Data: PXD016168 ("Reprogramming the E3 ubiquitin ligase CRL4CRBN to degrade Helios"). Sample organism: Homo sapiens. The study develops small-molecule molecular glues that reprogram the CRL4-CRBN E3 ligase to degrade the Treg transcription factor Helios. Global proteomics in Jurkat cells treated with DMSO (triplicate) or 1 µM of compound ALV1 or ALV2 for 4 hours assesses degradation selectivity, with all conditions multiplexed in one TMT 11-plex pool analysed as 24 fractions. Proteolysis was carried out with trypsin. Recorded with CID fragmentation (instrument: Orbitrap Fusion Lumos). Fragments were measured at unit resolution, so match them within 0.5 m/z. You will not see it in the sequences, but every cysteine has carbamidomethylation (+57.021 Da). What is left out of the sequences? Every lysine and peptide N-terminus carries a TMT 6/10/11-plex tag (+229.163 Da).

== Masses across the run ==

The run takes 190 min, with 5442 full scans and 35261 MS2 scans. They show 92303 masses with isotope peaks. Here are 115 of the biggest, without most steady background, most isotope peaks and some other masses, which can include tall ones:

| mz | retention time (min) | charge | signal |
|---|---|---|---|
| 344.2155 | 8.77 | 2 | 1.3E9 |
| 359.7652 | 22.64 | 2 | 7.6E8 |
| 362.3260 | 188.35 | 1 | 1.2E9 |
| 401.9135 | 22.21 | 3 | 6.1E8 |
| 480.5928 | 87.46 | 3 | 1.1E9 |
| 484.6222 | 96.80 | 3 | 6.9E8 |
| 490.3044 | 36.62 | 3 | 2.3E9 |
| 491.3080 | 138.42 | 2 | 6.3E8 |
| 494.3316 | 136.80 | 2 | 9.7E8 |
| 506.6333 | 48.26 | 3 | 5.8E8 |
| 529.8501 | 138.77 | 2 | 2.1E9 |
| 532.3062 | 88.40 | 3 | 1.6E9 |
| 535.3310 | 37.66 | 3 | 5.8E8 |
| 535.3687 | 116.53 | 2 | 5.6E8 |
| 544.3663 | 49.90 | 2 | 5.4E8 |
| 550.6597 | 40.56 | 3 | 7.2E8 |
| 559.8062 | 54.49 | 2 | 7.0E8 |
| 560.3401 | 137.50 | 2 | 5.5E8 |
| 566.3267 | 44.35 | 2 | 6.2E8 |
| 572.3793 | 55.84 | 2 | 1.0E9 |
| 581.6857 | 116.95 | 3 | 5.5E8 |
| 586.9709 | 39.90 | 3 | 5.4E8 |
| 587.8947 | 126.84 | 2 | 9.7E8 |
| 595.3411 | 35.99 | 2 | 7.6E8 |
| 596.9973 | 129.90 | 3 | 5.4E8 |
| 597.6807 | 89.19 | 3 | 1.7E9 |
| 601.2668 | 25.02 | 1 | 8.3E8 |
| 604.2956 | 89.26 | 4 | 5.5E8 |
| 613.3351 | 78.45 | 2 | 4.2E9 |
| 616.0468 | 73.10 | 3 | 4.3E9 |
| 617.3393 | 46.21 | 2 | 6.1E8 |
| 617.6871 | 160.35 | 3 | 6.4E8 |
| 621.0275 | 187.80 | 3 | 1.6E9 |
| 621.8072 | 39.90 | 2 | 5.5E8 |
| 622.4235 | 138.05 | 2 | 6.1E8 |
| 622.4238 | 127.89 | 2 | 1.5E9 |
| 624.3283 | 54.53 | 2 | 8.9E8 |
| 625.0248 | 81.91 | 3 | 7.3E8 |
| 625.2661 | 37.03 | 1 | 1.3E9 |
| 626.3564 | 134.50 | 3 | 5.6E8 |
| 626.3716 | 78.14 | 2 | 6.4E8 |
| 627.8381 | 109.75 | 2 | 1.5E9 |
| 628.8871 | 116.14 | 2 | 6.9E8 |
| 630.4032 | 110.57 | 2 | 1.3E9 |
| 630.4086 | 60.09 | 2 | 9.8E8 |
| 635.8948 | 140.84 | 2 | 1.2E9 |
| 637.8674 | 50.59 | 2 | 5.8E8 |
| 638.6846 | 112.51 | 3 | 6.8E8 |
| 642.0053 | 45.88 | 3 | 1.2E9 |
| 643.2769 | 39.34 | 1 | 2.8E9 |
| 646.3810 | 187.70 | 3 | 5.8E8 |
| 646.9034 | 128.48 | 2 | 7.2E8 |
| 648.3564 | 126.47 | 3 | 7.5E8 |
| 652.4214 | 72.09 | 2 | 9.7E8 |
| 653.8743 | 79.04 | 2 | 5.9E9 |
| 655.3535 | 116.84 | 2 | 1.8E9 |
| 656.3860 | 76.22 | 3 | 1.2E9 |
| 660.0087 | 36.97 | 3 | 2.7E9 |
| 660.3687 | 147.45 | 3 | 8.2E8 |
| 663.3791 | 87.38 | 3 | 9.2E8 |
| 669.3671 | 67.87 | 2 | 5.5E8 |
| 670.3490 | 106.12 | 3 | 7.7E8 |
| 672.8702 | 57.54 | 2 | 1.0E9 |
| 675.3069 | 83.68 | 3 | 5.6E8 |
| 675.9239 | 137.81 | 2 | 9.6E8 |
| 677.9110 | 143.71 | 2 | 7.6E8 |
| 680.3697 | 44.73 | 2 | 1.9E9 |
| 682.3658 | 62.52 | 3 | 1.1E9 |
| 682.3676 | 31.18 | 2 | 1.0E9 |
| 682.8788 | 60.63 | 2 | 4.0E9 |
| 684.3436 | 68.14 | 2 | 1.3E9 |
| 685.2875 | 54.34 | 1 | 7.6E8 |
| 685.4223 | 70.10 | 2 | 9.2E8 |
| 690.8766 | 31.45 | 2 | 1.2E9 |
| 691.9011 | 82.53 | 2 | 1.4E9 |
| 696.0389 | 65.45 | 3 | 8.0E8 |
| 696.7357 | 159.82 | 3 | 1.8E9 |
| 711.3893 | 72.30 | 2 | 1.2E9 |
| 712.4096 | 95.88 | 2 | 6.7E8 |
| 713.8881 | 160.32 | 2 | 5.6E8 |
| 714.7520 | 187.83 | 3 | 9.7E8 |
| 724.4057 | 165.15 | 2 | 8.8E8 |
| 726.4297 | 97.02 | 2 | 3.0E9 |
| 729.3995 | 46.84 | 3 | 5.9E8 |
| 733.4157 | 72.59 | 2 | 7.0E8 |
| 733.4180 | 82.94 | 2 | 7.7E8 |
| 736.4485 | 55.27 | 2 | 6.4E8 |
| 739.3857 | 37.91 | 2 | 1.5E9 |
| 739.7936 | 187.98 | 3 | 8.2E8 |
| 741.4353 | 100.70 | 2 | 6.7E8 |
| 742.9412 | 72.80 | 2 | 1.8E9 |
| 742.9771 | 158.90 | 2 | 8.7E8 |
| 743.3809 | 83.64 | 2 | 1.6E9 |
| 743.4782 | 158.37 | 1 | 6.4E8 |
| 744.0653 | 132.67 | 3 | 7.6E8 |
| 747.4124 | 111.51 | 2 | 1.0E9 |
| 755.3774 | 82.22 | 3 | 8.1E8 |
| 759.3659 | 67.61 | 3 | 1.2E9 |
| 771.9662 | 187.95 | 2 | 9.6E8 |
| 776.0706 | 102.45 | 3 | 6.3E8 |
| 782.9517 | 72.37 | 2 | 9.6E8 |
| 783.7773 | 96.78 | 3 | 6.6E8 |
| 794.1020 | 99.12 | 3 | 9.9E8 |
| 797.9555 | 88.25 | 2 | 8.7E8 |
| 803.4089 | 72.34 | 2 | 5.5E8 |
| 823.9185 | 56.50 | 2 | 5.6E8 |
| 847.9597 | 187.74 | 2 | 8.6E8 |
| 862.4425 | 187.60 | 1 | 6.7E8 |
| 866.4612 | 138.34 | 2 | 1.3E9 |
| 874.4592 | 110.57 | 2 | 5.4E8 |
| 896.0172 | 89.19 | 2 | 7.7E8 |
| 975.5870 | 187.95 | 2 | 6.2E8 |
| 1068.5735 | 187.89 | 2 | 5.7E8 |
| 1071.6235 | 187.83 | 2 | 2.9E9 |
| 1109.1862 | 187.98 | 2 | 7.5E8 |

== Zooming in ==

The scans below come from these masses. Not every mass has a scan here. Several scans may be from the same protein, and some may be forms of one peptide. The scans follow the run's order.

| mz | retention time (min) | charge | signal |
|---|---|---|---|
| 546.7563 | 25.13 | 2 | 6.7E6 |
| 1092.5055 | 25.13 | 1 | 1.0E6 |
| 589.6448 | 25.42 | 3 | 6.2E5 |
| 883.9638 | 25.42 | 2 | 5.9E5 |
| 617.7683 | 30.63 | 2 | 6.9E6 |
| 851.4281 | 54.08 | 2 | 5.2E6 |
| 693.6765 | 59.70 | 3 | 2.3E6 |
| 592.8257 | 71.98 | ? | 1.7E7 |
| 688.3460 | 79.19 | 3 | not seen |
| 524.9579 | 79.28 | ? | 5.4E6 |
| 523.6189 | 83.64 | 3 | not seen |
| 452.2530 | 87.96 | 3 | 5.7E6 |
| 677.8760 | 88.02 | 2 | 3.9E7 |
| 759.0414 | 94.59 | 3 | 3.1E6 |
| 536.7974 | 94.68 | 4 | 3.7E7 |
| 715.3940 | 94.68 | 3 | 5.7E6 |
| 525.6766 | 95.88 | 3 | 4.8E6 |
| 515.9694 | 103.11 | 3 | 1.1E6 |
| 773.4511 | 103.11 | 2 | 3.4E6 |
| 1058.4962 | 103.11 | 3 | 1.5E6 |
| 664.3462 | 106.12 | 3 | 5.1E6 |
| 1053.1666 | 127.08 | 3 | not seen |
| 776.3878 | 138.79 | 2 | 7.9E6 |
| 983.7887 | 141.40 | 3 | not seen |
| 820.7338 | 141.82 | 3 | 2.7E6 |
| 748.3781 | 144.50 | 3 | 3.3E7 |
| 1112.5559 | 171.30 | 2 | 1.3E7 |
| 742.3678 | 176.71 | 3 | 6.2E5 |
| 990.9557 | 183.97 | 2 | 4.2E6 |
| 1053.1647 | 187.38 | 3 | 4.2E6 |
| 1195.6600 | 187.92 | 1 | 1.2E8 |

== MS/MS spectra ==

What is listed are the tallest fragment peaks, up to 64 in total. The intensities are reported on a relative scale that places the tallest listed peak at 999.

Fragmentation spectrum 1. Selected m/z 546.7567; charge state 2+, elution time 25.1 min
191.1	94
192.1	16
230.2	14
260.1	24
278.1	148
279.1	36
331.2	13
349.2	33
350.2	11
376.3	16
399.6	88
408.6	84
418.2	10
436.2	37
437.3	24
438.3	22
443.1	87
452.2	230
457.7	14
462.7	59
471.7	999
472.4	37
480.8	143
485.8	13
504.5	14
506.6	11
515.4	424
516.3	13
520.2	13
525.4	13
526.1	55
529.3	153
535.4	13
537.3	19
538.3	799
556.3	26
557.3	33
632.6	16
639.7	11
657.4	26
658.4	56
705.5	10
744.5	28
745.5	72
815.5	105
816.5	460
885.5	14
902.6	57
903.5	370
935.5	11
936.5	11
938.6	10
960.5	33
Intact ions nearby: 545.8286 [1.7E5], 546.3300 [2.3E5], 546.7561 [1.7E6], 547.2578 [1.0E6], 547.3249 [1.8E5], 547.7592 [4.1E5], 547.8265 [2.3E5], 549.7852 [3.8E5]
Explained peaks: 191.1 is y2 +GD | 278.1 is y3 +S | 349.2 is y4 +A | 436.2 is y5 +S | 556.3 is b2 +YY | 657.4 is b3 +T | 744.5 is b4 +S | 815.5 is b5 +A | 902.6 is b6 +S | 260.1 is y3-18 | 350.2 is y4 M+1
First choice: YYTSASGD
Probability correct: 99%

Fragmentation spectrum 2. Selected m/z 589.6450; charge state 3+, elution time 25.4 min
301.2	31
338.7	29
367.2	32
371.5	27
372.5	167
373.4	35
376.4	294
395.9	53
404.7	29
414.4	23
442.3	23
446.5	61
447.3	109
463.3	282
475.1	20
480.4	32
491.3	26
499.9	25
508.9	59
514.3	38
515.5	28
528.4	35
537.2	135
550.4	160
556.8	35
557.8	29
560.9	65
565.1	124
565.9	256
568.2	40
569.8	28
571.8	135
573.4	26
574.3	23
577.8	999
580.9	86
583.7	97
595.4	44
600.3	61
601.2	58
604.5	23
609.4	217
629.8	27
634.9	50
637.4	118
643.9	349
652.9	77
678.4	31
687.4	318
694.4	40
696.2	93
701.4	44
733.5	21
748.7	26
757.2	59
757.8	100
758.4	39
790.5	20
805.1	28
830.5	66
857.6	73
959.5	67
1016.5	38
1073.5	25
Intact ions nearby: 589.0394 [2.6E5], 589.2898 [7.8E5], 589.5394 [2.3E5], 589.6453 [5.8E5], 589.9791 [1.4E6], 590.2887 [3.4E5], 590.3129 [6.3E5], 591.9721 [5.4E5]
Explained peaks: 463.3 is y2 +SK | 550.4 is y3 +S | 637.4 is y4 +S | 694.4 is y5 +G | 404.7 is y7(2+) +GG | 414.4 is b2 +LA | 701.4 is b5 +TGE | 830.5 is b6 +E | 959.5 is b7 +E | 480.4 is b7(2+) | 1016.5 is b8 +G | 508.9 is b8(2+) | 1073.5 is b9 +G | 537.2 is b9(2+) | 565.9 is b10(2+) +G | 609.4 is b11(2+) +S | 652.9 is b12(2+) +S | 696.2 is b13(2+) +S | 643.9 is b12-18(2+) | 687.4 is b13-18(2+) | 376.4 is y1 or y6(2+) | 583.7 is precursor-18(3+)
First choice: LATGEEEGGGSSSK
Probability correct: 99%

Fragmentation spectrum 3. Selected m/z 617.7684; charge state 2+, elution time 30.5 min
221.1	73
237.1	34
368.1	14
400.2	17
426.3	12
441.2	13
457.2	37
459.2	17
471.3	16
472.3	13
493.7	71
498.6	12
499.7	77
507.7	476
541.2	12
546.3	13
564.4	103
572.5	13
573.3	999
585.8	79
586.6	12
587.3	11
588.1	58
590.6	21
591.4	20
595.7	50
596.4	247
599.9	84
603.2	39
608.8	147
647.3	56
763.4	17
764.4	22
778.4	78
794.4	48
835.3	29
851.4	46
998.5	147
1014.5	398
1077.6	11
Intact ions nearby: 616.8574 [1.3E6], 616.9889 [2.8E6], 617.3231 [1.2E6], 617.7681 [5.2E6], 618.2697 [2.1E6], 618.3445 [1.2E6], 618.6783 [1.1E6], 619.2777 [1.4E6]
Explained peaks: 221.1 is y2 +MA | 588.1 is y5 +M(ox)GY | 459.2 is b2 +DN | 647.3 is b4 +ST | 794.4 is b5 +M(ox) | 851.4 is b6 +G | 1014.5 is b7 +Y | 608.8 is precursor-18(2+)
First choice: DNSTM(ox)GYMA
Probability correct: 60%
Runners-up: DNSTMGYM(ox)A (35%)
These differ only in where the modification sits.

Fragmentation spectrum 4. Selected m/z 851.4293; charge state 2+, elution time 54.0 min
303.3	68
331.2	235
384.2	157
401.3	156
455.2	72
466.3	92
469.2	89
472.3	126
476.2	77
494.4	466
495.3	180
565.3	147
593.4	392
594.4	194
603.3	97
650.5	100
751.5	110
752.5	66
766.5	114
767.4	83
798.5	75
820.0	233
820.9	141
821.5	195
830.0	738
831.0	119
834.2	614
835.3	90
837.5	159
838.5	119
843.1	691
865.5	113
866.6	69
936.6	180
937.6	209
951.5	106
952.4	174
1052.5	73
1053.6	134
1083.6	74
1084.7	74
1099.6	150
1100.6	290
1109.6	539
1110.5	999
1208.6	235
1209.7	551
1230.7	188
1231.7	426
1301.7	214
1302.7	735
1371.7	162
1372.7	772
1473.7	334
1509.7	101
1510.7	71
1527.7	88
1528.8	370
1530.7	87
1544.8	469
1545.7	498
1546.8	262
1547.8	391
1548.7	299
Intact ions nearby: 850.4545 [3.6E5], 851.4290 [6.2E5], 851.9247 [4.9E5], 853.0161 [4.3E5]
Explained peaks: 401.3 is y3 +PER | 472.3 is y4 +A | 603.3 is y5 +M | 766.5 is y6 +Y | 837.5 is y7 +A | 951.5 is y8 +N | 1052.5 is y9 +T | 1109.6 is y10 +G | 1208.6 is y11 +V | 1371.7 is y12 +Y | 331.2 is b1 +T | 494.4 is b2 +Y | 593.4 is b3 +V | 650.5 is b4 +G | 751.5 is b5 +T | 865.5 is b6 +N | 936.6 is b7 +A | 1099.6 is b8 +Y | 1230.7 is b9 +M | 1301.7 is b10 +A | 1527.7 is b12 +PE | 455.2 is y4-17 | 1509.7 is b12-18 | 303.3 is a1 | 466.3 is a2 | 565.3 is a3 | 495.3 is b2 M+1 | 594.4 is b3 M+1 | 752.5 is b5 M+1 | 866.6 is b6 M+1
First choice: TYVGTNAYMAPER
Probability correct: 99%

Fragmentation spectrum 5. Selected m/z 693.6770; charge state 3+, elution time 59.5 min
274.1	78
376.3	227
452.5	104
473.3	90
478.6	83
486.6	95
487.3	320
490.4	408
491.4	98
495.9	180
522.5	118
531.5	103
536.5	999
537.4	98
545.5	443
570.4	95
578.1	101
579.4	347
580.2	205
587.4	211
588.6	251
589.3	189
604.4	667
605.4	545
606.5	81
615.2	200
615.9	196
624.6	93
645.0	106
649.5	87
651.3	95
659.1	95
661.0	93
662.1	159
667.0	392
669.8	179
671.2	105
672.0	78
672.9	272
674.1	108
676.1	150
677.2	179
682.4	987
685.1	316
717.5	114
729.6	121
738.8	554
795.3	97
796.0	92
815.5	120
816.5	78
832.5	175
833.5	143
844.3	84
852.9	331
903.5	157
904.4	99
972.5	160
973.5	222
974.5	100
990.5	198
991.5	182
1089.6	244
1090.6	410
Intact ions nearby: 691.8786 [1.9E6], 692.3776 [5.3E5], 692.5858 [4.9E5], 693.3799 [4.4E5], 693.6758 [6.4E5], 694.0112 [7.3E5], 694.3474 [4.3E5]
Explained peaks: 376.3 is y1 +K | 490.4 is y2 +N | 604.4 is y3 +N | 717.5 is y4 +L | 832.5 is y5 +D | 903.5 is y6 +A | 495.9 is y7(2+) +S | 738.8 is b11(2+) | 795.3 is b12(2+) +N | 473.3 is y2-17 | 587.4 is y3-17 | 672.9 is b10-18(2+) | 452.5 is y6(2+) or b5(2+) | 536.5 is b7-18(2+) or y8-18(2+) | 545.5 is y8(2+) or b7(2+) | 990.5 is b6 or y7 | 1089.6 is y8 or b7 | 491.4 is y2 M+1 | 904.4 is y6 M+1
First choice: M(ox)YTDM(ox)SVSADLNNK
Probability correct: 99%

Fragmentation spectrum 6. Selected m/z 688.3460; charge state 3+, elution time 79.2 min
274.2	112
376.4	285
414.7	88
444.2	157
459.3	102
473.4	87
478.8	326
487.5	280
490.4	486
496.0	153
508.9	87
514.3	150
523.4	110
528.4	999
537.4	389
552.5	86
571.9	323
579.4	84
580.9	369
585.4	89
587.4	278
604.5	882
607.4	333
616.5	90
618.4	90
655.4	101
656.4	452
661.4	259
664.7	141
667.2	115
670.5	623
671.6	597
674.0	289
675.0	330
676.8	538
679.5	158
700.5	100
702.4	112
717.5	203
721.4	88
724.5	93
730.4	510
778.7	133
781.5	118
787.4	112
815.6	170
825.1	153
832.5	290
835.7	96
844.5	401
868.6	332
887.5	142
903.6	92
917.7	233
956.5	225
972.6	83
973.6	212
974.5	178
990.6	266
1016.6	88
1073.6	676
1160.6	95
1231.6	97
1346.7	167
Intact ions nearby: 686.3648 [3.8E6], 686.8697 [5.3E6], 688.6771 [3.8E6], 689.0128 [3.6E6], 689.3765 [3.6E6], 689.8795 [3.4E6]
Relative to scan 5, this peptide measures about 15.99 Da lighter. Recurring here: that scan's y1, y2, y3, y4, y5, y6 and y7(2+). Moved by the same mass, divided by the ion's charge: that scan's b11(2+) to 730.4, b12(2+) to 787.4.
Explained peaks: 376.4 is y1 +K | 490.4 is y2 +N | 604.5 is y3 +N | 717.5 is y4 +L | 832.5 is y5 +D | 903.6 is y6 +A | 990.6 is y7 +S | 496.0 is y7(2+) | 887.5 is b5 | 1073.6 is b7 +SV | 537.4 is b7(2+) | 1160.6 is b8 +S | 580.9 is b8(2+) | 1231.6 is b9 +A | 616.5 is b9(2+) | 1346.7 is b10 +D | 674.0 is b10(2+) | 730.4 is b11(2+) +L | 787.4 is b12(2+) +N | 587.4 is y3-17 | 700.5 is y4-17 | 972.6 is y7-18 | 973.6 is y7-17 | 956.5 is b6-18 | 528.4 is b7-18(2+) | 571.9 is b8-18(2+) | 607.4 is b9-18(2+) | 721.4 is b11-18(2+)
First choice: M(ox)YTDMSVSADLNNK
Probability correct: 55%
Runners-up: MYTDM(ox)SVSADLNNK (40%)
These differ only in where the modification sits.

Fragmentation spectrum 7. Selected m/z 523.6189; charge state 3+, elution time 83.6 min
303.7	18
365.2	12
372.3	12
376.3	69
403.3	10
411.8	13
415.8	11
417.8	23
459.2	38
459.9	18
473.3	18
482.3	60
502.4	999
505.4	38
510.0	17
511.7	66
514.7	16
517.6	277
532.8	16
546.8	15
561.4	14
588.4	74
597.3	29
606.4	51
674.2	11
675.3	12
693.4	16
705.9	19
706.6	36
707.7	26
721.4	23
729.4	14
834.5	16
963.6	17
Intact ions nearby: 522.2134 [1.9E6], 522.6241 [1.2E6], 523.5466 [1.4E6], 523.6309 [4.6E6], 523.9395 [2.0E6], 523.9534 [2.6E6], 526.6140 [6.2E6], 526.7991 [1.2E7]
Explained peaks: 376.3 is y1 +K | 505.4 is y2 +E | 606.4 is y3 +T | 721.4 is b4 | 834.5 is b5 +L | 417.8 is b5(2+) | 963.6 is b6 +E | 482.3 is b6(2+) | 597.3 is b8(2+) +TE | 517.6 is precursor-18(3+)
First choice: MTVCLETEK
Probability correct: 99%

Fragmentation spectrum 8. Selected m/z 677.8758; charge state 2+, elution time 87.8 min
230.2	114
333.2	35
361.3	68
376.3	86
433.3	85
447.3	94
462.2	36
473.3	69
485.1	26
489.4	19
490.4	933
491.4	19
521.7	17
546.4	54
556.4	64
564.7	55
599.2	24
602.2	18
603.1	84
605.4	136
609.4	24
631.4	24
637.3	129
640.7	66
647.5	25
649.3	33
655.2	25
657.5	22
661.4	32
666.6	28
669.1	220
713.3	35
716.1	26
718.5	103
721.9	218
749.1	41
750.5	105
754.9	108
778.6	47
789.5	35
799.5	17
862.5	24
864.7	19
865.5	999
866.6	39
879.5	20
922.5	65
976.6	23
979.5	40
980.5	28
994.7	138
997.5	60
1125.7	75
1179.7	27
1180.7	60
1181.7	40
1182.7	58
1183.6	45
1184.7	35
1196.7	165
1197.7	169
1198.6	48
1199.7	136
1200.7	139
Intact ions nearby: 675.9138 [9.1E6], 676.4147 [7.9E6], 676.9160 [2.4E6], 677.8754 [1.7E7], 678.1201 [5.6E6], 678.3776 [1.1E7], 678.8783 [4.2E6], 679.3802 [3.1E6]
Explained peaks: 376.3 is y1 +K | 490.4 is y2 +N | 605.4 is y3 +D | 718.5 is y4 +I | 865.5 is y5 +F | 433.3 is y5(2+) | 994.7 is y6 +E | 361.3 is b1 +M | 637.3 is b3 +EF | 750.5 is b4 +I | 979.5 is b6 +DN | 976.6 is y6-18 | 333.2 is a1 | 462.2 is a2 | 609.4 is a3 | 669.1 is precursor-18(2+) | 491.4 is y2 M+1 | 866.6 is y5 M+1 | 980.5 is b6 M+1
First choice: MEFIDNK
Probability correct: 99%

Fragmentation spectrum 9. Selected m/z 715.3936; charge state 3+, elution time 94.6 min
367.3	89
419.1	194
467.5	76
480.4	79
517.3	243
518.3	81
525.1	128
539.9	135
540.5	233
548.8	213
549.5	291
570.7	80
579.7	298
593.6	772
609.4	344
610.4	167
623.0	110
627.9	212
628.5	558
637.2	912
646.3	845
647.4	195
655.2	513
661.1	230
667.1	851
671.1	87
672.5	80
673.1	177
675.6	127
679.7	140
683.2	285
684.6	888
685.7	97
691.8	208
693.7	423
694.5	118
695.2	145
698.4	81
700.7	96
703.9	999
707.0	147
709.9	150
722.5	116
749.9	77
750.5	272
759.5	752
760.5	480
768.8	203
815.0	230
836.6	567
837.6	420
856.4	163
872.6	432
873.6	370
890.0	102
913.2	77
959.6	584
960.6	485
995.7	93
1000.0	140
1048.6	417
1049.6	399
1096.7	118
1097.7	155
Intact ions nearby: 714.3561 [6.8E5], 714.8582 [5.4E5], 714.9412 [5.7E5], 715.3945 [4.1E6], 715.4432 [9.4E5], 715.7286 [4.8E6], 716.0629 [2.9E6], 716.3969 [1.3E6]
Explained peaks: 517.3 is y4 | 646.3 is y5 +E | 759.5 is y6 +I | 872.6 is y7 +I | 959.6 is y8 +S | 1096.7 is y9 +H | 548.8 is y9(2+) | 655.2 is y11(2+) +PD | 768.8 is y13(2+) +IN | 367.3 is b1 +H | 480.4 is b2 +L | 609.4 is b3 +E | 722.5 is b4 +I | 836.6 is b5 +N | 467.5 is b6(2+) +P | 1048.6 is b7 +D | 525.1 is b7(2+) | 637.2 is b9(2+) +HS | 693.7 is b10(2+) +I | 749.9 is b11(2+) +I | 667.1 is b15(3+) | 627.9 is b9-18(2+) | 593.6 is b8(2+) or y15(3+) | 518.3 is y4 M+1 | 610.4 is b3 M+1 | 647.4 is y5 M+1 | 760.5 is y6 M+1
First choice: HLEINPDHSIIETLRQ
Probability correct: 99%

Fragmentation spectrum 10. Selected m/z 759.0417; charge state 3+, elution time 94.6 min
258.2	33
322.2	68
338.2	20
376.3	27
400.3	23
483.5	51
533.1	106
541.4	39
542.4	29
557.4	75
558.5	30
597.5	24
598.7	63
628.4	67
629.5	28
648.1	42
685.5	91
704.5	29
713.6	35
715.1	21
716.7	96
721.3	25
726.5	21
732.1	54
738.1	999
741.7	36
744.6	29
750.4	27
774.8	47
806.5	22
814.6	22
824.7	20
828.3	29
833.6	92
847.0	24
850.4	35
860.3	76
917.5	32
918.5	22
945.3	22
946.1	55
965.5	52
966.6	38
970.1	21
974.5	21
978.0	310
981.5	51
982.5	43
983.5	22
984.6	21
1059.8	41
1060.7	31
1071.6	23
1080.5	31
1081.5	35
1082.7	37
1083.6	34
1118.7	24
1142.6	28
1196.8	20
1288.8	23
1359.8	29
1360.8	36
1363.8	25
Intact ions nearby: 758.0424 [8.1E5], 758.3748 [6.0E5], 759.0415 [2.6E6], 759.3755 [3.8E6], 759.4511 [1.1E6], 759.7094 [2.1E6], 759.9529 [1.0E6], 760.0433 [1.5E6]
Explained peaks: 322.2 is y2 +M(ox)R | 721.3 is y5 +HM(ox)D | 850.4 is y6 +E | 981.5 is y7 +M | 1080.5 is y8 +V | 597.5 is y9(2+) +L | 917.5 is y17(2+) | 557.4 is b3 +VLD | 628.4 is b4 +A | 1082.7 is b10 | 713.6 is b13(2+) +LVM | 533.1 is b10-18(2+) | 558.5 is b3 M+1 | 629.5 is b4 M+1
First choice: VLDAPGGGSVLVMEHM(ox)DM(ox)R
Probability correct: 98%

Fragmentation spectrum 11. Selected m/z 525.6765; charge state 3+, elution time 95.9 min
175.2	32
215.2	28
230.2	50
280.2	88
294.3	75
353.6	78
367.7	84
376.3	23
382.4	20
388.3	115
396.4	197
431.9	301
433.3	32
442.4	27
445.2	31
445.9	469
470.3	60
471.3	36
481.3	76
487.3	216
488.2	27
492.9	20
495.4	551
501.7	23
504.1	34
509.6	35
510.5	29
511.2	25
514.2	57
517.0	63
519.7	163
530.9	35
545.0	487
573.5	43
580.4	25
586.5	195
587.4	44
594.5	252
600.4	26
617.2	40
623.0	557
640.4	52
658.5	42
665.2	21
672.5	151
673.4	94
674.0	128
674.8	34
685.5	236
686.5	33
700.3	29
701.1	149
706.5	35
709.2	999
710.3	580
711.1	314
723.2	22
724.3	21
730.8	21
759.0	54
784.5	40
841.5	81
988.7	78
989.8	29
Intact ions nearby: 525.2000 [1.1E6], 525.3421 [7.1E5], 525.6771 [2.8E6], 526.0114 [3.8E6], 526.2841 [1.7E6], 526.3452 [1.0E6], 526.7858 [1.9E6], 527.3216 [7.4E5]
Explained peaks: 175.2 is y1 +R | 388.3 is y4 +GVG | 487.3 is y5 +V | 586.5 is y6 +V | 685.5 is y7 +V | 784.5 is y8 +V | 841.5 is y9 +G | 988.7 is y10 +F | 367.7 is b2(2+) +KF | 396.4 is b3(2+) +G | 445.9 is b4(2+) +V | 545.0 is b6(2+) +VV | 594.5 is b7(2+) +V | 623.0 is b8(2+) +G | 672.5 is b9(2+) +V | 701.1 is b10(2+) +G | 215.2 is y2-17 | 470.3 is y5-17 | 706.5 is a2 | 519.7 is precursor-18(3+) | 488.2 is y5 M+1 | 686.5 is y7 M+1
First choice: KFGVVVVGVGR
Probability correct: 99%

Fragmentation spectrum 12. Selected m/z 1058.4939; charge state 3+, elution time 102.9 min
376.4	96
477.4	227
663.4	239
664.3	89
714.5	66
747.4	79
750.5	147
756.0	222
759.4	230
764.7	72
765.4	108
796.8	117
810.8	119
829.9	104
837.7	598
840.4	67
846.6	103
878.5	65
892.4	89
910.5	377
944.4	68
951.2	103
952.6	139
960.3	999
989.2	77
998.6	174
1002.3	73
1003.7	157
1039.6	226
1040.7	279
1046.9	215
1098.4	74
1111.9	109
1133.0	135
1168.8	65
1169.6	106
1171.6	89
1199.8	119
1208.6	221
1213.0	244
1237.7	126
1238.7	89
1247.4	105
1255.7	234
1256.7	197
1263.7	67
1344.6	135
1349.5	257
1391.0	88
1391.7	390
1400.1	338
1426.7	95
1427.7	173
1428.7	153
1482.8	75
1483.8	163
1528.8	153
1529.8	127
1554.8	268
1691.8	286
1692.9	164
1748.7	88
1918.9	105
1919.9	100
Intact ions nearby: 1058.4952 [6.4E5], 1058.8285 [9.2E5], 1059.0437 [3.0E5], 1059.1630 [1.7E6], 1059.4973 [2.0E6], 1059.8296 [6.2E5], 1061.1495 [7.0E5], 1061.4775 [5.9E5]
Explained peaks: 376.4 is y1 +K | 477.4 is y2 +T | 663.4 is y4 +GE | 750.5 is y5 +S | 952.6 is y7 +DS | 1039.6 is y8 +S | 1168.8 is y9 +E | 1255.7 is y10 +S | 1482.8 is y12 +QV | 840.4 is b6 | 1098.4 is b8 +EE | 1427.7 is b11 +TDL | 714.5 is b11(2+) | 1528.8 is b12 +T | 1691.8 is b13 +Y | 846.6 is b13(2+) | 910.5 is b14(2+) +Q | 1918.9 is b15 +V | 960.3 is b15(2+) | 1003.7 is b16(2+) +S | 1111.9 is b18(2+) +ES | 1213.0 is b20(2+) +DS | 1349.5 is b23(2+) +SGE | 1400.1 is b24(2+) +T | 756.0 is b12-18(2+) | 951.2 is b15-18(2+) | 1247.4 is b21-18(2+) | 1171.6 is a9 | 837.7 is b13-18(2+) or y6 | 664.3 is y4 M+1 | 1256.7 is y10 M+1 | 1428.7 is b11 M+1 | 1529.8 is b12 M+1 | 1692.9 is b13 M+1 | 1919.9 is b15 M+1
First choice: M(ox)SATGFEETDLTYQVSESDSSGETK
Probability correct: 99%

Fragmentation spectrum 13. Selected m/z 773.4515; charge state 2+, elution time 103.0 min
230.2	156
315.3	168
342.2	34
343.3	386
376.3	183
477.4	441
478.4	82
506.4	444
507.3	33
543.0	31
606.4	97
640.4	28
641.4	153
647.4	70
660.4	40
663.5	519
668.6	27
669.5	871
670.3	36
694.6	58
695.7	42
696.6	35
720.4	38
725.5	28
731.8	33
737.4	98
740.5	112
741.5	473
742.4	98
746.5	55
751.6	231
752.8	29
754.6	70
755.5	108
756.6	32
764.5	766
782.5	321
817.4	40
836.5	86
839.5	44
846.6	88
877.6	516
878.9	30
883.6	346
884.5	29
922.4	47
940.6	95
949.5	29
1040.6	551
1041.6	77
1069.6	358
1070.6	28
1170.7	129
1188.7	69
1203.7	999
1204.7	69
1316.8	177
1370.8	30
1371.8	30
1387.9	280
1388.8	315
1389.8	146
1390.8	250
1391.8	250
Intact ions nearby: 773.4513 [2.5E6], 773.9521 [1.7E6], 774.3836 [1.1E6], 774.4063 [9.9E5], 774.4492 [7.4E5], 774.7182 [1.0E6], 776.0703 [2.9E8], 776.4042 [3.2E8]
Explained peaks: 376.3 is y1 +K | 477.4 is y2 +T | 606.4 is y3 +E | 663.5 is y4 +G | 877.6 is y6 +IT | 1040.6 is y7 +Y | 1203.7 is y8 +Y | 343.3 is b1 +I | 506.4 is b2 +Y | 669.5 is b3 +Y | 782.5 is b4 +I | 883.6 is b5 +T | 940.6 is b6 +G | 1069.6 is b7 +E | 1170.7 is b8 +T | 746.5 is y5-18 | 922.4 is b6-18 | 315.3 is a1 | 641.4 is a3 | 754.6 is a4 | 507.3 is b2 M+1 | 670.3 is b3 M+1 | 884.5 is b5 M+1 | 1070.6 is b7 M+1 | 1204.7 is y8 M+1
First choice: IYYITGETK
Probability correct: 99%

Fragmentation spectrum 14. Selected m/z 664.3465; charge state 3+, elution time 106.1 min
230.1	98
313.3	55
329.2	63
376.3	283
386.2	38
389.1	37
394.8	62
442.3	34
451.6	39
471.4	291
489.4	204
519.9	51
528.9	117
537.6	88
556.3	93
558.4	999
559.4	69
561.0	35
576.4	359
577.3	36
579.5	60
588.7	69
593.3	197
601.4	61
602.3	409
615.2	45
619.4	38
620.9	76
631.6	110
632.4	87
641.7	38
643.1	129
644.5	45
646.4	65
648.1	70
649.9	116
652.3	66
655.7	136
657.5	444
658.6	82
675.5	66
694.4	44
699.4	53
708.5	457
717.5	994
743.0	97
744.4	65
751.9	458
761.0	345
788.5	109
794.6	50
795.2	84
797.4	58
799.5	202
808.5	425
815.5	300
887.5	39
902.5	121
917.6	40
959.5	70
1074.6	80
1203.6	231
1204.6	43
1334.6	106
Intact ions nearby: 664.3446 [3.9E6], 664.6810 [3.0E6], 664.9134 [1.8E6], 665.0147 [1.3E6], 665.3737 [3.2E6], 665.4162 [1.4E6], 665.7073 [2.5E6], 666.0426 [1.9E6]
Explained peaks: no assignments
First choice: no reliable match

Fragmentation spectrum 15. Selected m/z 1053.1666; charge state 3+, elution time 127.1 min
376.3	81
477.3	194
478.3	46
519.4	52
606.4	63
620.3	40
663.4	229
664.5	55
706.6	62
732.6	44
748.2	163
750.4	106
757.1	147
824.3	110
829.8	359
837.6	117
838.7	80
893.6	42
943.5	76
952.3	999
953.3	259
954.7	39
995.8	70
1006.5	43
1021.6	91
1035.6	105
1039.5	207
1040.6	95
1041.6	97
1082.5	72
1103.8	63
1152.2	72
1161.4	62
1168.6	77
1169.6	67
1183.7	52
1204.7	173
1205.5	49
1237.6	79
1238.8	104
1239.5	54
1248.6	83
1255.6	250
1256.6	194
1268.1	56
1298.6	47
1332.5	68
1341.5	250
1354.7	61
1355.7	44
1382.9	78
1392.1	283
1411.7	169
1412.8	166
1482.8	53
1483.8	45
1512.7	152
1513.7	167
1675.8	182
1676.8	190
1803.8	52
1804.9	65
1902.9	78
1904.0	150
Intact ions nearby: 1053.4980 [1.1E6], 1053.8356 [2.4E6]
Relative to scan 12, the neutral mass is about 15.98 Da lighter. Shared peaks include that scan's y1, y2, y4, y5, y8, y9, y10 and y12. Shifted by that mass: scan 12's b6 to 824.3, b8 to 1082.5, b11 to 1411.7, b12 to 1512.7, b13 to 1675.8.
Explained peaks: 376.3 is y1 +K | 477.3 is y2 +T | 606.4 is y3 +E | 663.4 is y4 +G | 750.4 is y5 +S | 837.6 is y6 +S | 1039.5 is y8 +SD | 1168.6 is y9 +E | 1255.6 is y10 +S | 1354.7 is y11 +V | 1482.8 is y12 +Q | 519.4 is b3 +MSA | 620.3 is b4 +T | 824.3 is b6 +GF | 1082.5 is b8 +EE | 1183.7 is b9 +T | 1298.6 is b10 +D | 1411.7 is b11 +L | 1512.7 is b12 +T | 757.1 is b12(2+) | 1675.8 is b13 +Y | 1803.8 is b14 +Q | 1902.9 is b15 +V | 952.3 is b15(2+) | 995.8 is b16(2+) +S | 1103.8 is b18(2+) +ES | 1204.7 is b20(2+) +DS | 1341.5 is b23(2+) +SGE | 1392.1 is b24(2+) +T | 1021.6 is y8-18 | 1237.6 is y10-18 | 748.2 is b12-18(2+) | 829.8 is b13-18(2+) | 893.6 is b14-18(2+) | 1152.2 is b19-18(2+) | 478.3 is y2 M+1 | 664.5 is y4 M+1 | 1040.6 is y8 M+1 | 1169.6 is y9 M+1 | 1256.6 is y10 M+1 | 1412.8 is b11 M+1 | 1483.8 is y12 M+1 | 1513.7 is b12 M+1 | 1676.8 is b13 M+1 | 1804.9 is b14 M+1
First choice: MSATGFEETDLTYQVSESDSSGETK
Probability correct: 99%

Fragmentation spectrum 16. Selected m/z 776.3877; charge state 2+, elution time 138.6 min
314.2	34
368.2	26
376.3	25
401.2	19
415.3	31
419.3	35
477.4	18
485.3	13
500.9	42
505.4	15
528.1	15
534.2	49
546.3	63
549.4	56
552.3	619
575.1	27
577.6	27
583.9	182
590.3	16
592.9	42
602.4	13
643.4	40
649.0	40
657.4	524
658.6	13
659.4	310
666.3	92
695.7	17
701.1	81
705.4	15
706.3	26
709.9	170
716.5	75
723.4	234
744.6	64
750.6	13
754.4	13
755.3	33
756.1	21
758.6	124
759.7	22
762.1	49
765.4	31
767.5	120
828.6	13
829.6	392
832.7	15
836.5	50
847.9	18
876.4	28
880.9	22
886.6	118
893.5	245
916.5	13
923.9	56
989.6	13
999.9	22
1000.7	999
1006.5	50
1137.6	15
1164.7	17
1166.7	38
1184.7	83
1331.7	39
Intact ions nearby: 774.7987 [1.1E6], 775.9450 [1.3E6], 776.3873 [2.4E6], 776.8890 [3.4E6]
Explained peaks: 368.2 is y3 +FSD | 552.3 is y5 +PS | 666.3 is y6 +N | 723.4 is y7 +G | 836.5 is y8 +L | 893.5 is y9 +G | 1006.5 is y10 +L | 415.3 is b2 +GQ | 546.3 is b3 +M | 659.4 is b4 +L | 716.5 is b5 +G | 829.6 is b6 +L | 886.6 is b7 +G | 1000.7 is b8 +N | 1184.7 is b10 +PS | 1331.7 is b11 +F | 534.2 is y5-18 | 705.4 is y7-18 | 706.3 is y7-17 | 876.4 is y9-17 | 1166.7 is b10-18 | 767.5 is precursor-18(2+)
First choice: GQMLGLGNPSFSD
Probability correct: 99%

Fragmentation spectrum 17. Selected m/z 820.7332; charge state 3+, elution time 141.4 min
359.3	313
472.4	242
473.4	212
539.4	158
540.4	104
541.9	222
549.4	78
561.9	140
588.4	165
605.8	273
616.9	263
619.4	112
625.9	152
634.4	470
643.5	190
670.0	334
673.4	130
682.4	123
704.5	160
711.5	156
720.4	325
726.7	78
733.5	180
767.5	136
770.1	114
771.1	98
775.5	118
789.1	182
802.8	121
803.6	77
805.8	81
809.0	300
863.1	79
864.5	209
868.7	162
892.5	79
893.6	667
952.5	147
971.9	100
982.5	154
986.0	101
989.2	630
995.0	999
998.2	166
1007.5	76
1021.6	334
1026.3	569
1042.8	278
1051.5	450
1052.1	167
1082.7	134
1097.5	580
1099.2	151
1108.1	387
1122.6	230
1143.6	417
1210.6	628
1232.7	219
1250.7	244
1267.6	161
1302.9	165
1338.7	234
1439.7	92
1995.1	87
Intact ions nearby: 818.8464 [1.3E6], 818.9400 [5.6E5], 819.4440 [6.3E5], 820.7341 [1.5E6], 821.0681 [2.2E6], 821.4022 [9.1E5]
Explained peaks: 359.3 is y3 +LAR | 472.4 is y4 +I | 619.4 is y5 +F | 733.5 is y6 +N | 893.6 is y7 +C | 1021.6 is y8 +Q | 1122.6 is y9 +T | 561.9 is y9(2+) | 1250.7 is y11 +GA | 625.9 is y11(2+) | 682.4 is y12(2+) +I | 704.5 is b4 | 982.5 is b6 +DY | 1097.5 is b7 +D | 549.4 is b7(2+) | 1210.6 is b8 +I | 1267.6 is b9 +G | 634.4 is b9(2+) | 1338.7 is b10 +A | 670.0 is b10(2+) | 1439.7 is b11 +T | 720.4 is b11(2+) | 864.5 is b13(2+) +QC | 995.0 is b15(2+) +NF | 1051.5 is b16(2+) +I | 1108.1 is b17(2+) +L | 1143.6 is b18(2+) +A | 1232.7 is y11-18 | 616.9 is y11-18(2+) | 673.4 is y12-18(2+) | 711.5 is b11-18(2+) | 775.5 is b12-18(2+) | 1042.8 is b16-18(2+) | 1099.2 is b17-18(2+) | 588.4 is y10-18(2+) or b3-17
First choice: TCNVDYDIGATQCNFILAR
Probability correct: 99%

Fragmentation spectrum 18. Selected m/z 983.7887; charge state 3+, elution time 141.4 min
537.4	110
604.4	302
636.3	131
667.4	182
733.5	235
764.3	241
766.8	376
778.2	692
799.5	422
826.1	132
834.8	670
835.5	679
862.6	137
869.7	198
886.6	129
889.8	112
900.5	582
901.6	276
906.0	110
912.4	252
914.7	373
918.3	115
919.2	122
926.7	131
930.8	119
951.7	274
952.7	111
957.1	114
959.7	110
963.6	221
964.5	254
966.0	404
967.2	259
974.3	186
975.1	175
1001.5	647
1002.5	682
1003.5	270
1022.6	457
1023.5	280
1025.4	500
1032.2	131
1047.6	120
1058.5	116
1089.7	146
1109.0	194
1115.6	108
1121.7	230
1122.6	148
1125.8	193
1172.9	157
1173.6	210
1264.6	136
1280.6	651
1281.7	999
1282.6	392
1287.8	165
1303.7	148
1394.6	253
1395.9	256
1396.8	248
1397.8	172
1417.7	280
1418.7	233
Explained peaks: 604.4 is y4 | 733.5 is y5 +E | 862.6 is y6 +E | 1022.6 is y7 +C | 1121.7 is y8 +V | 1281.7 is y9 +C | 1394.6 is y10 +L | 766.8 is y11(2+) +H | 1032.2 is y16(2+) | 537.4 is b2 +CF | 636.3 is b3 +V | 799.5 is b4 +Y | 886.6 is b5 +S | 1001.5 is b6 +N(deam) | 1058.5 is b7 +G | 1417.7 is b10 +LMD | 778.2 is b11(2+) +H | 834.8 is b12(2+) +L | 914.7 is b13(2+) +C | 1264.6 is y9-17 | 1023.5 is y7 M+1 | 1122.6 is y8 M+1 | 1282.6 is y9 M+1 | 1418.7 is b10 M+1
First choice: CFVYSN(deam)GLMDHLCVCEEGGNK via the M+1 peak
Probability correct: 90%

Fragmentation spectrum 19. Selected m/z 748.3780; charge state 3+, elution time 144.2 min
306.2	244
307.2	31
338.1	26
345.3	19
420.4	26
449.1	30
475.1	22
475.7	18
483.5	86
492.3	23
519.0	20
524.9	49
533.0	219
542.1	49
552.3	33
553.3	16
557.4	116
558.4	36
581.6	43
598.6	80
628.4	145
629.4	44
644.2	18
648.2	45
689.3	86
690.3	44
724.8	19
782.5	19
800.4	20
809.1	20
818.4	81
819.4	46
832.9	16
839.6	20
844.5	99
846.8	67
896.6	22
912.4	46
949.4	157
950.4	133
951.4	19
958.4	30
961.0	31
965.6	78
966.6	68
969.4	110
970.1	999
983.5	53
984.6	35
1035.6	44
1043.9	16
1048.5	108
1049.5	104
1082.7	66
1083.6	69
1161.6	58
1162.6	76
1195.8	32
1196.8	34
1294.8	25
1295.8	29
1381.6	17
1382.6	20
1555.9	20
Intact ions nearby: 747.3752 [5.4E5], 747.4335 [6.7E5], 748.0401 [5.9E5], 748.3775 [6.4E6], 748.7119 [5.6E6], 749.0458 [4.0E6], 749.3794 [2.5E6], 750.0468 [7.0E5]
Against scan 10, the neutral mass is about 31.99 Da lighter. Shared peaks include that scan's b3, b4 and b10. Moved by the same mass: scan 10's y5 to 689.3, y6 to 818.4, y7 to 949.4, y8 to 1048.5.
Explained peaks: 306.2 is y2 +MR | 552.3 is y4 +MD | 689.3 is y5 +H | 818.4 is y6 +E | 949.4 is y7 +M | 1048.5 is y8 +V | 524.9 is y8(2+) | 1161.6 is y9 +L | 557.4 is b3 +VLD | 628.4 is b4 +A | 782.5 is b6 +PG | 839.6 is b7 +G | 896.6 is b8 +G | 983.5 is b9 +S | 492.3 is b9(2+) | 1082.7 is b10 +V | 1195.8 is b11 +L | 598.6 is b11(2+) | 1294.8 is b12 +V | 846.8 is b15(2+) +MEH | 969.4 is b17(2+) +MD | 965.6 is b9-18 | 483.5 is b9-18(2+) | 533.0 is b10-18(2+) | 558.4 is b3 M+1 | 629.4 is b4 M+1 | 690.3 is y5 M+1 | 819.4 is y6 M+1 | 984.6 is b9 M+1
First choice: VLDAPGGGSVLVMEHMDMR
Probability correct: 99%

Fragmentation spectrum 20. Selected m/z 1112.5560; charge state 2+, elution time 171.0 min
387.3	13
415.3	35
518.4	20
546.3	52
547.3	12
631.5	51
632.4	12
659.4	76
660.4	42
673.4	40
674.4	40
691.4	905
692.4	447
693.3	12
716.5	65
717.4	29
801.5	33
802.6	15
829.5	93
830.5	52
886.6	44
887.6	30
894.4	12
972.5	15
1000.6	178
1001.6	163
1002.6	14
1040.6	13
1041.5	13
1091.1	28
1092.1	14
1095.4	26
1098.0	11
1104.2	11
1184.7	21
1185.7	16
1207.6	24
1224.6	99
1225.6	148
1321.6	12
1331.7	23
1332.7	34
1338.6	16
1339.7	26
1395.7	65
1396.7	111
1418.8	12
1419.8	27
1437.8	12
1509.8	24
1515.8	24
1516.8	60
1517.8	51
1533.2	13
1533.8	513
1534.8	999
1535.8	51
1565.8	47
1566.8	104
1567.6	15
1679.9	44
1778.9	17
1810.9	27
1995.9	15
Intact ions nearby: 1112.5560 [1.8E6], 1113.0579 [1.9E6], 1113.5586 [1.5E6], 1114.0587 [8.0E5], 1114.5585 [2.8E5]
Compared with scan 16, the neutral mass is about 672.34 Da heavier. Shared peaks include that scan's b3, b4, b5, b6, b7, b8, b10 and b11. Moved by the same mass: that scan's y5 to 1224.6 (y12 here), y7 to 1395.7 (y14 here), y9 to 1565.8 (y16 here).
Explained peaks: 691.4 is y7 | 1224.6 is y12 | 1395.7 is y14 +GN | 1565.8 is y16 +GL | 415.3 is b2 +GQ | 546.3 is b3 +M | 659.4 is b4 +L | 716.5 is b5 +G | 829.5 is b6 +L | 886.6 is b7 +G | 1000.6 is b8 +N | 1184.7 is b10 +PS | 1331.7 is b11 +F | 1418.8 is b12 +S | 1533.8 is b13 +D | 673.4 is y7-18 | 674.4 is y7-17 | 1207.6 is y12-17 | 1515.8 is b13-18 | 1516.8 is b13-17 | 387.3 is a2 | 518.4 is a3 | 631.5 is a4 | 801.5 is a6 | 547.3 is b3 M+1 | 660.4 is b4 M+1 | 692.4 is y7 M+1 | 717.4 is b5 M+1 | 830.5 is b6 M+1 | 887.6 is b7 M+1 | 1185.7 is b10 M+1 | 1517.8 is b13-17 M+1
First choice: GQMLGLGNPSFSDPFTGGGR
Probability correct: 99%

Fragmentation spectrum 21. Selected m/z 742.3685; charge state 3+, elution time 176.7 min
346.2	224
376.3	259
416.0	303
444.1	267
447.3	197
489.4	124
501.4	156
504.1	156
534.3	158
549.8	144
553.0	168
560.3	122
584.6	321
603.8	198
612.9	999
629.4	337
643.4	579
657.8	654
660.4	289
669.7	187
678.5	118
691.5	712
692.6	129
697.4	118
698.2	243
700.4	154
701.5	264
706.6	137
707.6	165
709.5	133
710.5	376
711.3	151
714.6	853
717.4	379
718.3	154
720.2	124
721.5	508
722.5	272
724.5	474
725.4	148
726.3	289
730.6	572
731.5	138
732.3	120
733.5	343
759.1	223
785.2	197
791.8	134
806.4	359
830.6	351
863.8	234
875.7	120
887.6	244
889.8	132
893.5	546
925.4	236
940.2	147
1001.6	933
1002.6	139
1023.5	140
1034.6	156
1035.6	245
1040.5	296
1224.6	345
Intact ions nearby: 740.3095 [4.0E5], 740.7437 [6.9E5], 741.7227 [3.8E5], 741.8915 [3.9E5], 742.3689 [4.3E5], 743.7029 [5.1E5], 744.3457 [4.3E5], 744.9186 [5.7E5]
Explained peaks: 346.2 is y4 | 691.5 is y7 +PFT | 806.4 is y8 +D | 893.5 is y9 +S | 1040.5 is y10 +F | 1224.6 is y12 +PS | 612.9 is y12(2+) | 669.7 is y13(2+) +N | 698.2 is y14(2+) +G | 660.4 is b4 | 717.4 is b5 +G | 830.6 is b6 +L | 887.6 is b7 +G | 1001.6 is b8 +N | 710.5 is b12(2+) | 1023.5 is y10-17 | 643.4 is b4-17 | 700.4 is b5-17 | 584.6 is b10-18(2+) | 657.8 is b11-18(2+) | 701.5 is b12-18(2+) | 759.1 is b13-18(2+) | 447.3 is y5 or y9(2+) | 692.6 is y7 M+1 | 718.3 is b5 M+1 | 1002.6 is b8 M+1
First choice: GQ(deam)MLGLGNPSFSDPFTGGGR
Probability correct: 95%

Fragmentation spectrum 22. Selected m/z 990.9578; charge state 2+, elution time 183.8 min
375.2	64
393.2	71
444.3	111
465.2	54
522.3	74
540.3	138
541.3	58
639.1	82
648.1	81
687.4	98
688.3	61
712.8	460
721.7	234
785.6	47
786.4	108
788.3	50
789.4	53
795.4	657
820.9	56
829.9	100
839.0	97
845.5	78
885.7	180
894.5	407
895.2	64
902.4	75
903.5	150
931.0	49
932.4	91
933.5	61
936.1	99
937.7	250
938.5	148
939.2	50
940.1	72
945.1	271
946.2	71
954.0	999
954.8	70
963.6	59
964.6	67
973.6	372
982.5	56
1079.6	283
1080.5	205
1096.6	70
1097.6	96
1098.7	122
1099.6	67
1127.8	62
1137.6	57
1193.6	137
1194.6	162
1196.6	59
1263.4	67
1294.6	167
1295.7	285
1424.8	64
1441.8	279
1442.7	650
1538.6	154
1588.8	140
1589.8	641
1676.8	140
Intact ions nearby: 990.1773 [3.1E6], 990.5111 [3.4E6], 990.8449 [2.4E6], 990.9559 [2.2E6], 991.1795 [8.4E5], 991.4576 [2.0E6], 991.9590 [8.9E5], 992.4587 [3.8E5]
Explained peaks: no assignments
First choice: no reliable match

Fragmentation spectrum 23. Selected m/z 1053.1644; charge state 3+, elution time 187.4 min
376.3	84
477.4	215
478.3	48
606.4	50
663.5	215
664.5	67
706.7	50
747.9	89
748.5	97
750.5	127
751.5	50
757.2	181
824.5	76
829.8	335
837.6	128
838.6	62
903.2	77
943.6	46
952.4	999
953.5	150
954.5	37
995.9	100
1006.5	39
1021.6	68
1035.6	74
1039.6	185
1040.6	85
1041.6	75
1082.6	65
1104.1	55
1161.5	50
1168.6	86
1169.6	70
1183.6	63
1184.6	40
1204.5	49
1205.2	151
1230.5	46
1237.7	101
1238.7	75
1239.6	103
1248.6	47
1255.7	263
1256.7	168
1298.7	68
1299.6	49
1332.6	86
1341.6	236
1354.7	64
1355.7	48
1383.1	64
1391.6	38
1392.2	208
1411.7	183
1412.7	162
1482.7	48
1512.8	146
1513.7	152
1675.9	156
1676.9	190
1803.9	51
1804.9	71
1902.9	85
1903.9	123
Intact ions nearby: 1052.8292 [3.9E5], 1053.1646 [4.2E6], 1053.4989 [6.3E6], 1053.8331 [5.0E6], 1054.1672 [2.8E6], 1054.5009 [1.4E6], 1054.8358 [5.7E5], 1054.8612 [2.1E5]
The same precursor as scan 15, but 60 min later. Shared peaks include that scan's y4, y5, y6, y8, y9, y10, y11 and y12.
Explained peaks: 376.3 is y1 +K | 477.4 is y2 +T | 606.4 is y3 +E | 663.5 is y4 +G | 750.5 is y5 +S | 837.6 is y6 +S | 1039.6 is y8 +SD | 1168.6 is y9 +E | 1255.7 is y10 +S | 1354.7 is y11 +V | 1482.7 is y12 +Q | 824.5 is b6 | 1082.6 is b8 +EE | 1183.6 is b9 +T | 1298.7 is b10 +D | 1411.7 is b11 +L | 1512.8 is b12 +T | 757.2 is b12(2+) | 1675.9 is b13 +Y | 1803.9 is b14 +Q | 1902.9 is b15 +V | 995.9 is b16(2+) +S | 1204.5 is b20(2+) | 1391.6 is b24(2+) | 1021.6 is y8-18 | 1237.7 is y10-18 | 747.9 is b12-18(2+) | 829.8 is b13-18(2+) | 952.4 is y7 or b15(2+) | 478.3 is y2 M+1 | 664.5 is y4 M+1 | 751.5 is y5 M+1 | 1040.6 is y8 M+1 | 1169.6 is y9 M+1 | 1184.6 is b9 M+1 | 1238.7 is y10-18 M+1 | 1256.7 is y10 M+1 | 1299.6 is b10 M+1 | 1412.7 is b11 M+1 | 1513.7 is b12 M+1 | 1676.9 is b13 M+1 | 1804.9 is b14 M+1 | 1903.9 is b15 M+1
First choice: MSATGFEETDLTYQVSESDSSGETK
Probability correct: 99%

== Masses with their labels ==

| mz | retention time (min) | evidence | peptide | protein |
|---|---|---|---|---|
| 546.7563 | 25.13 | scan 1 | YYTSASGD | HSP90AA1 |
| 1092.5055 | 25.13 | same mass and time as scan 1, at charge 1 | YYTSASGD | HSP90AA1 |
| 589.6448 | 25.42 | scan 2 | LATGEEEGGGSSSK | ABL1 |
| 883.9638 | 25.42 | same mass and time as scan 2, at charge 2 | LATGEEEGGGSSSK | ABL1 |
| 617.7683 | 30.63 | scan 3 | DNSTM(ox)GYMA (site uncertain) | HSP90AA1 |
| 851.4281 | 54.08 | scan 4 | TYVGTNAYMAPER | MAP2K5 |
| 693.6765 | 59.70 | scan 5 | M(ox)YTDM(ox)SVSADLNNK | CUL2 |
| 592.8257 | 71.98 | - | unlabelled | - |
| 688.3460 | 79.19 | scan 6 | M(ox)YTDMSVSADLNNK (site uncertain) | CUL2 |
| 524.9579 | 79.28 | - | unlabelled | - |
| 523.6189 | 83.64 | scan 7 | MTVCLETEK | BLVRA |
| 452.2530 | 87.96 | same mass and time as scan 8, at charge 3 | MEFIDNK | SRF |
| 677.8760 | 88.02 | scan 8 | MEFIDNK | SRF |
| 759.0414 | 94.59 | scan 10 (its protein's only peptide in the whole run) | VLDAPGGGSVLVMEHM(ox)DM(ox)R | FN3KRP (rests on one peptide) |
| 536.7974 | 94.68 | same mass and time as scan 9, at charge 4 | HLEINPDHSIIETLRQ | HSP90AA1 |
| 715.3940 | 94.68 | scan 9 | HLEINPDHSIIETLRQ | HSP90AA1 |
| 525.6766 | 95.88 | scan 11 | KFGVVVVGVGR | BLVRA |
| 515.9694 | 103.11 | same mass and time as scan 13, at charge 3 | IYYITGETK | HSP90AA1 (or a close relative) |
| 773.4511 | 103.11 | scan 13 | IYYITGETK | HSP90AA1 (or a close relative) |
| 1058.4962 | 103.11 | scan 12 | M(ox)SATGFEETDLTYQVSESDSSGETK | SRF |
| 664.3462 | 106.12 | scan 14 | unlabelled | - |
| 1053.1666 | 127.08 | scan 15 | MSATGFEETDLTYQVSESDSSGETK | SRF |
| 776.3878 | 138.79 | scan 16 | GQMLGLGNPSFSD | PLAA |
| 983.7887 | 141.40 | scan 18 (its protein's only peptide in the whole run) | CFVYSN(deam)GLMDHLCVCEEGGNK via the M+1 peak | SLC25A40 (rests on one peptide) |
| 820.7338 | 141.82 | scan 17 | TCNVDYDIGATQCNFILAR | AEBP1 |
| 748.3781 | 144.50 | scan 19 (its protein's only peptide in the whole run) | VLDAPGGGSVLVMEHMDMR | FN3KRP (rests on one peptide) |
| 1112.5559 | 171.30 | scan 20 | GQMLGLGNPSFSDPFTGGGR | PLAA |
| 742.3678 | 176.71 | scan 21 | GQ(deam)MLGLGNPSFSDPFTGGGR | PLAA |
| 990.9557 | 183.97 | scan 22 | unlabelled | - |
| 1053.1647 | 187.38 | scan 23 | MSATGFEETDLTYQVSESDSSGETK | SRF |
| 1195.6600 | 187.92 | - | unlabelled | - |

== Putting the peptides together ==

- Scans 1, 3, 9 and 13: 4 peptides of Heat shock protein HSP 90-alpha (HSP90AA1, P07900). These scans cover residues 465-472, 491-499, 621-629 and 633-648 of its 732 residues. 1 of the peptides could also come from a close relative.
- Scans 7 and 11: 2 peptides of Biliverdin reductase A (BLVRA, P53004). These scans cover residues 8-18 and 201-209 of its 296 residues.
- Scans 8, 12, 15 and 23: 2 peptides of Serum response factor (SRF, P11831). These scans cover residues 148-154 and 236-260 of its 508 residues.
- Scans 16, 20 and 21: 2 peptides of Phospholipase A-2-activating protein (PLAA, Q9Y263). These scans cover residues 457-476 of its 795 residues.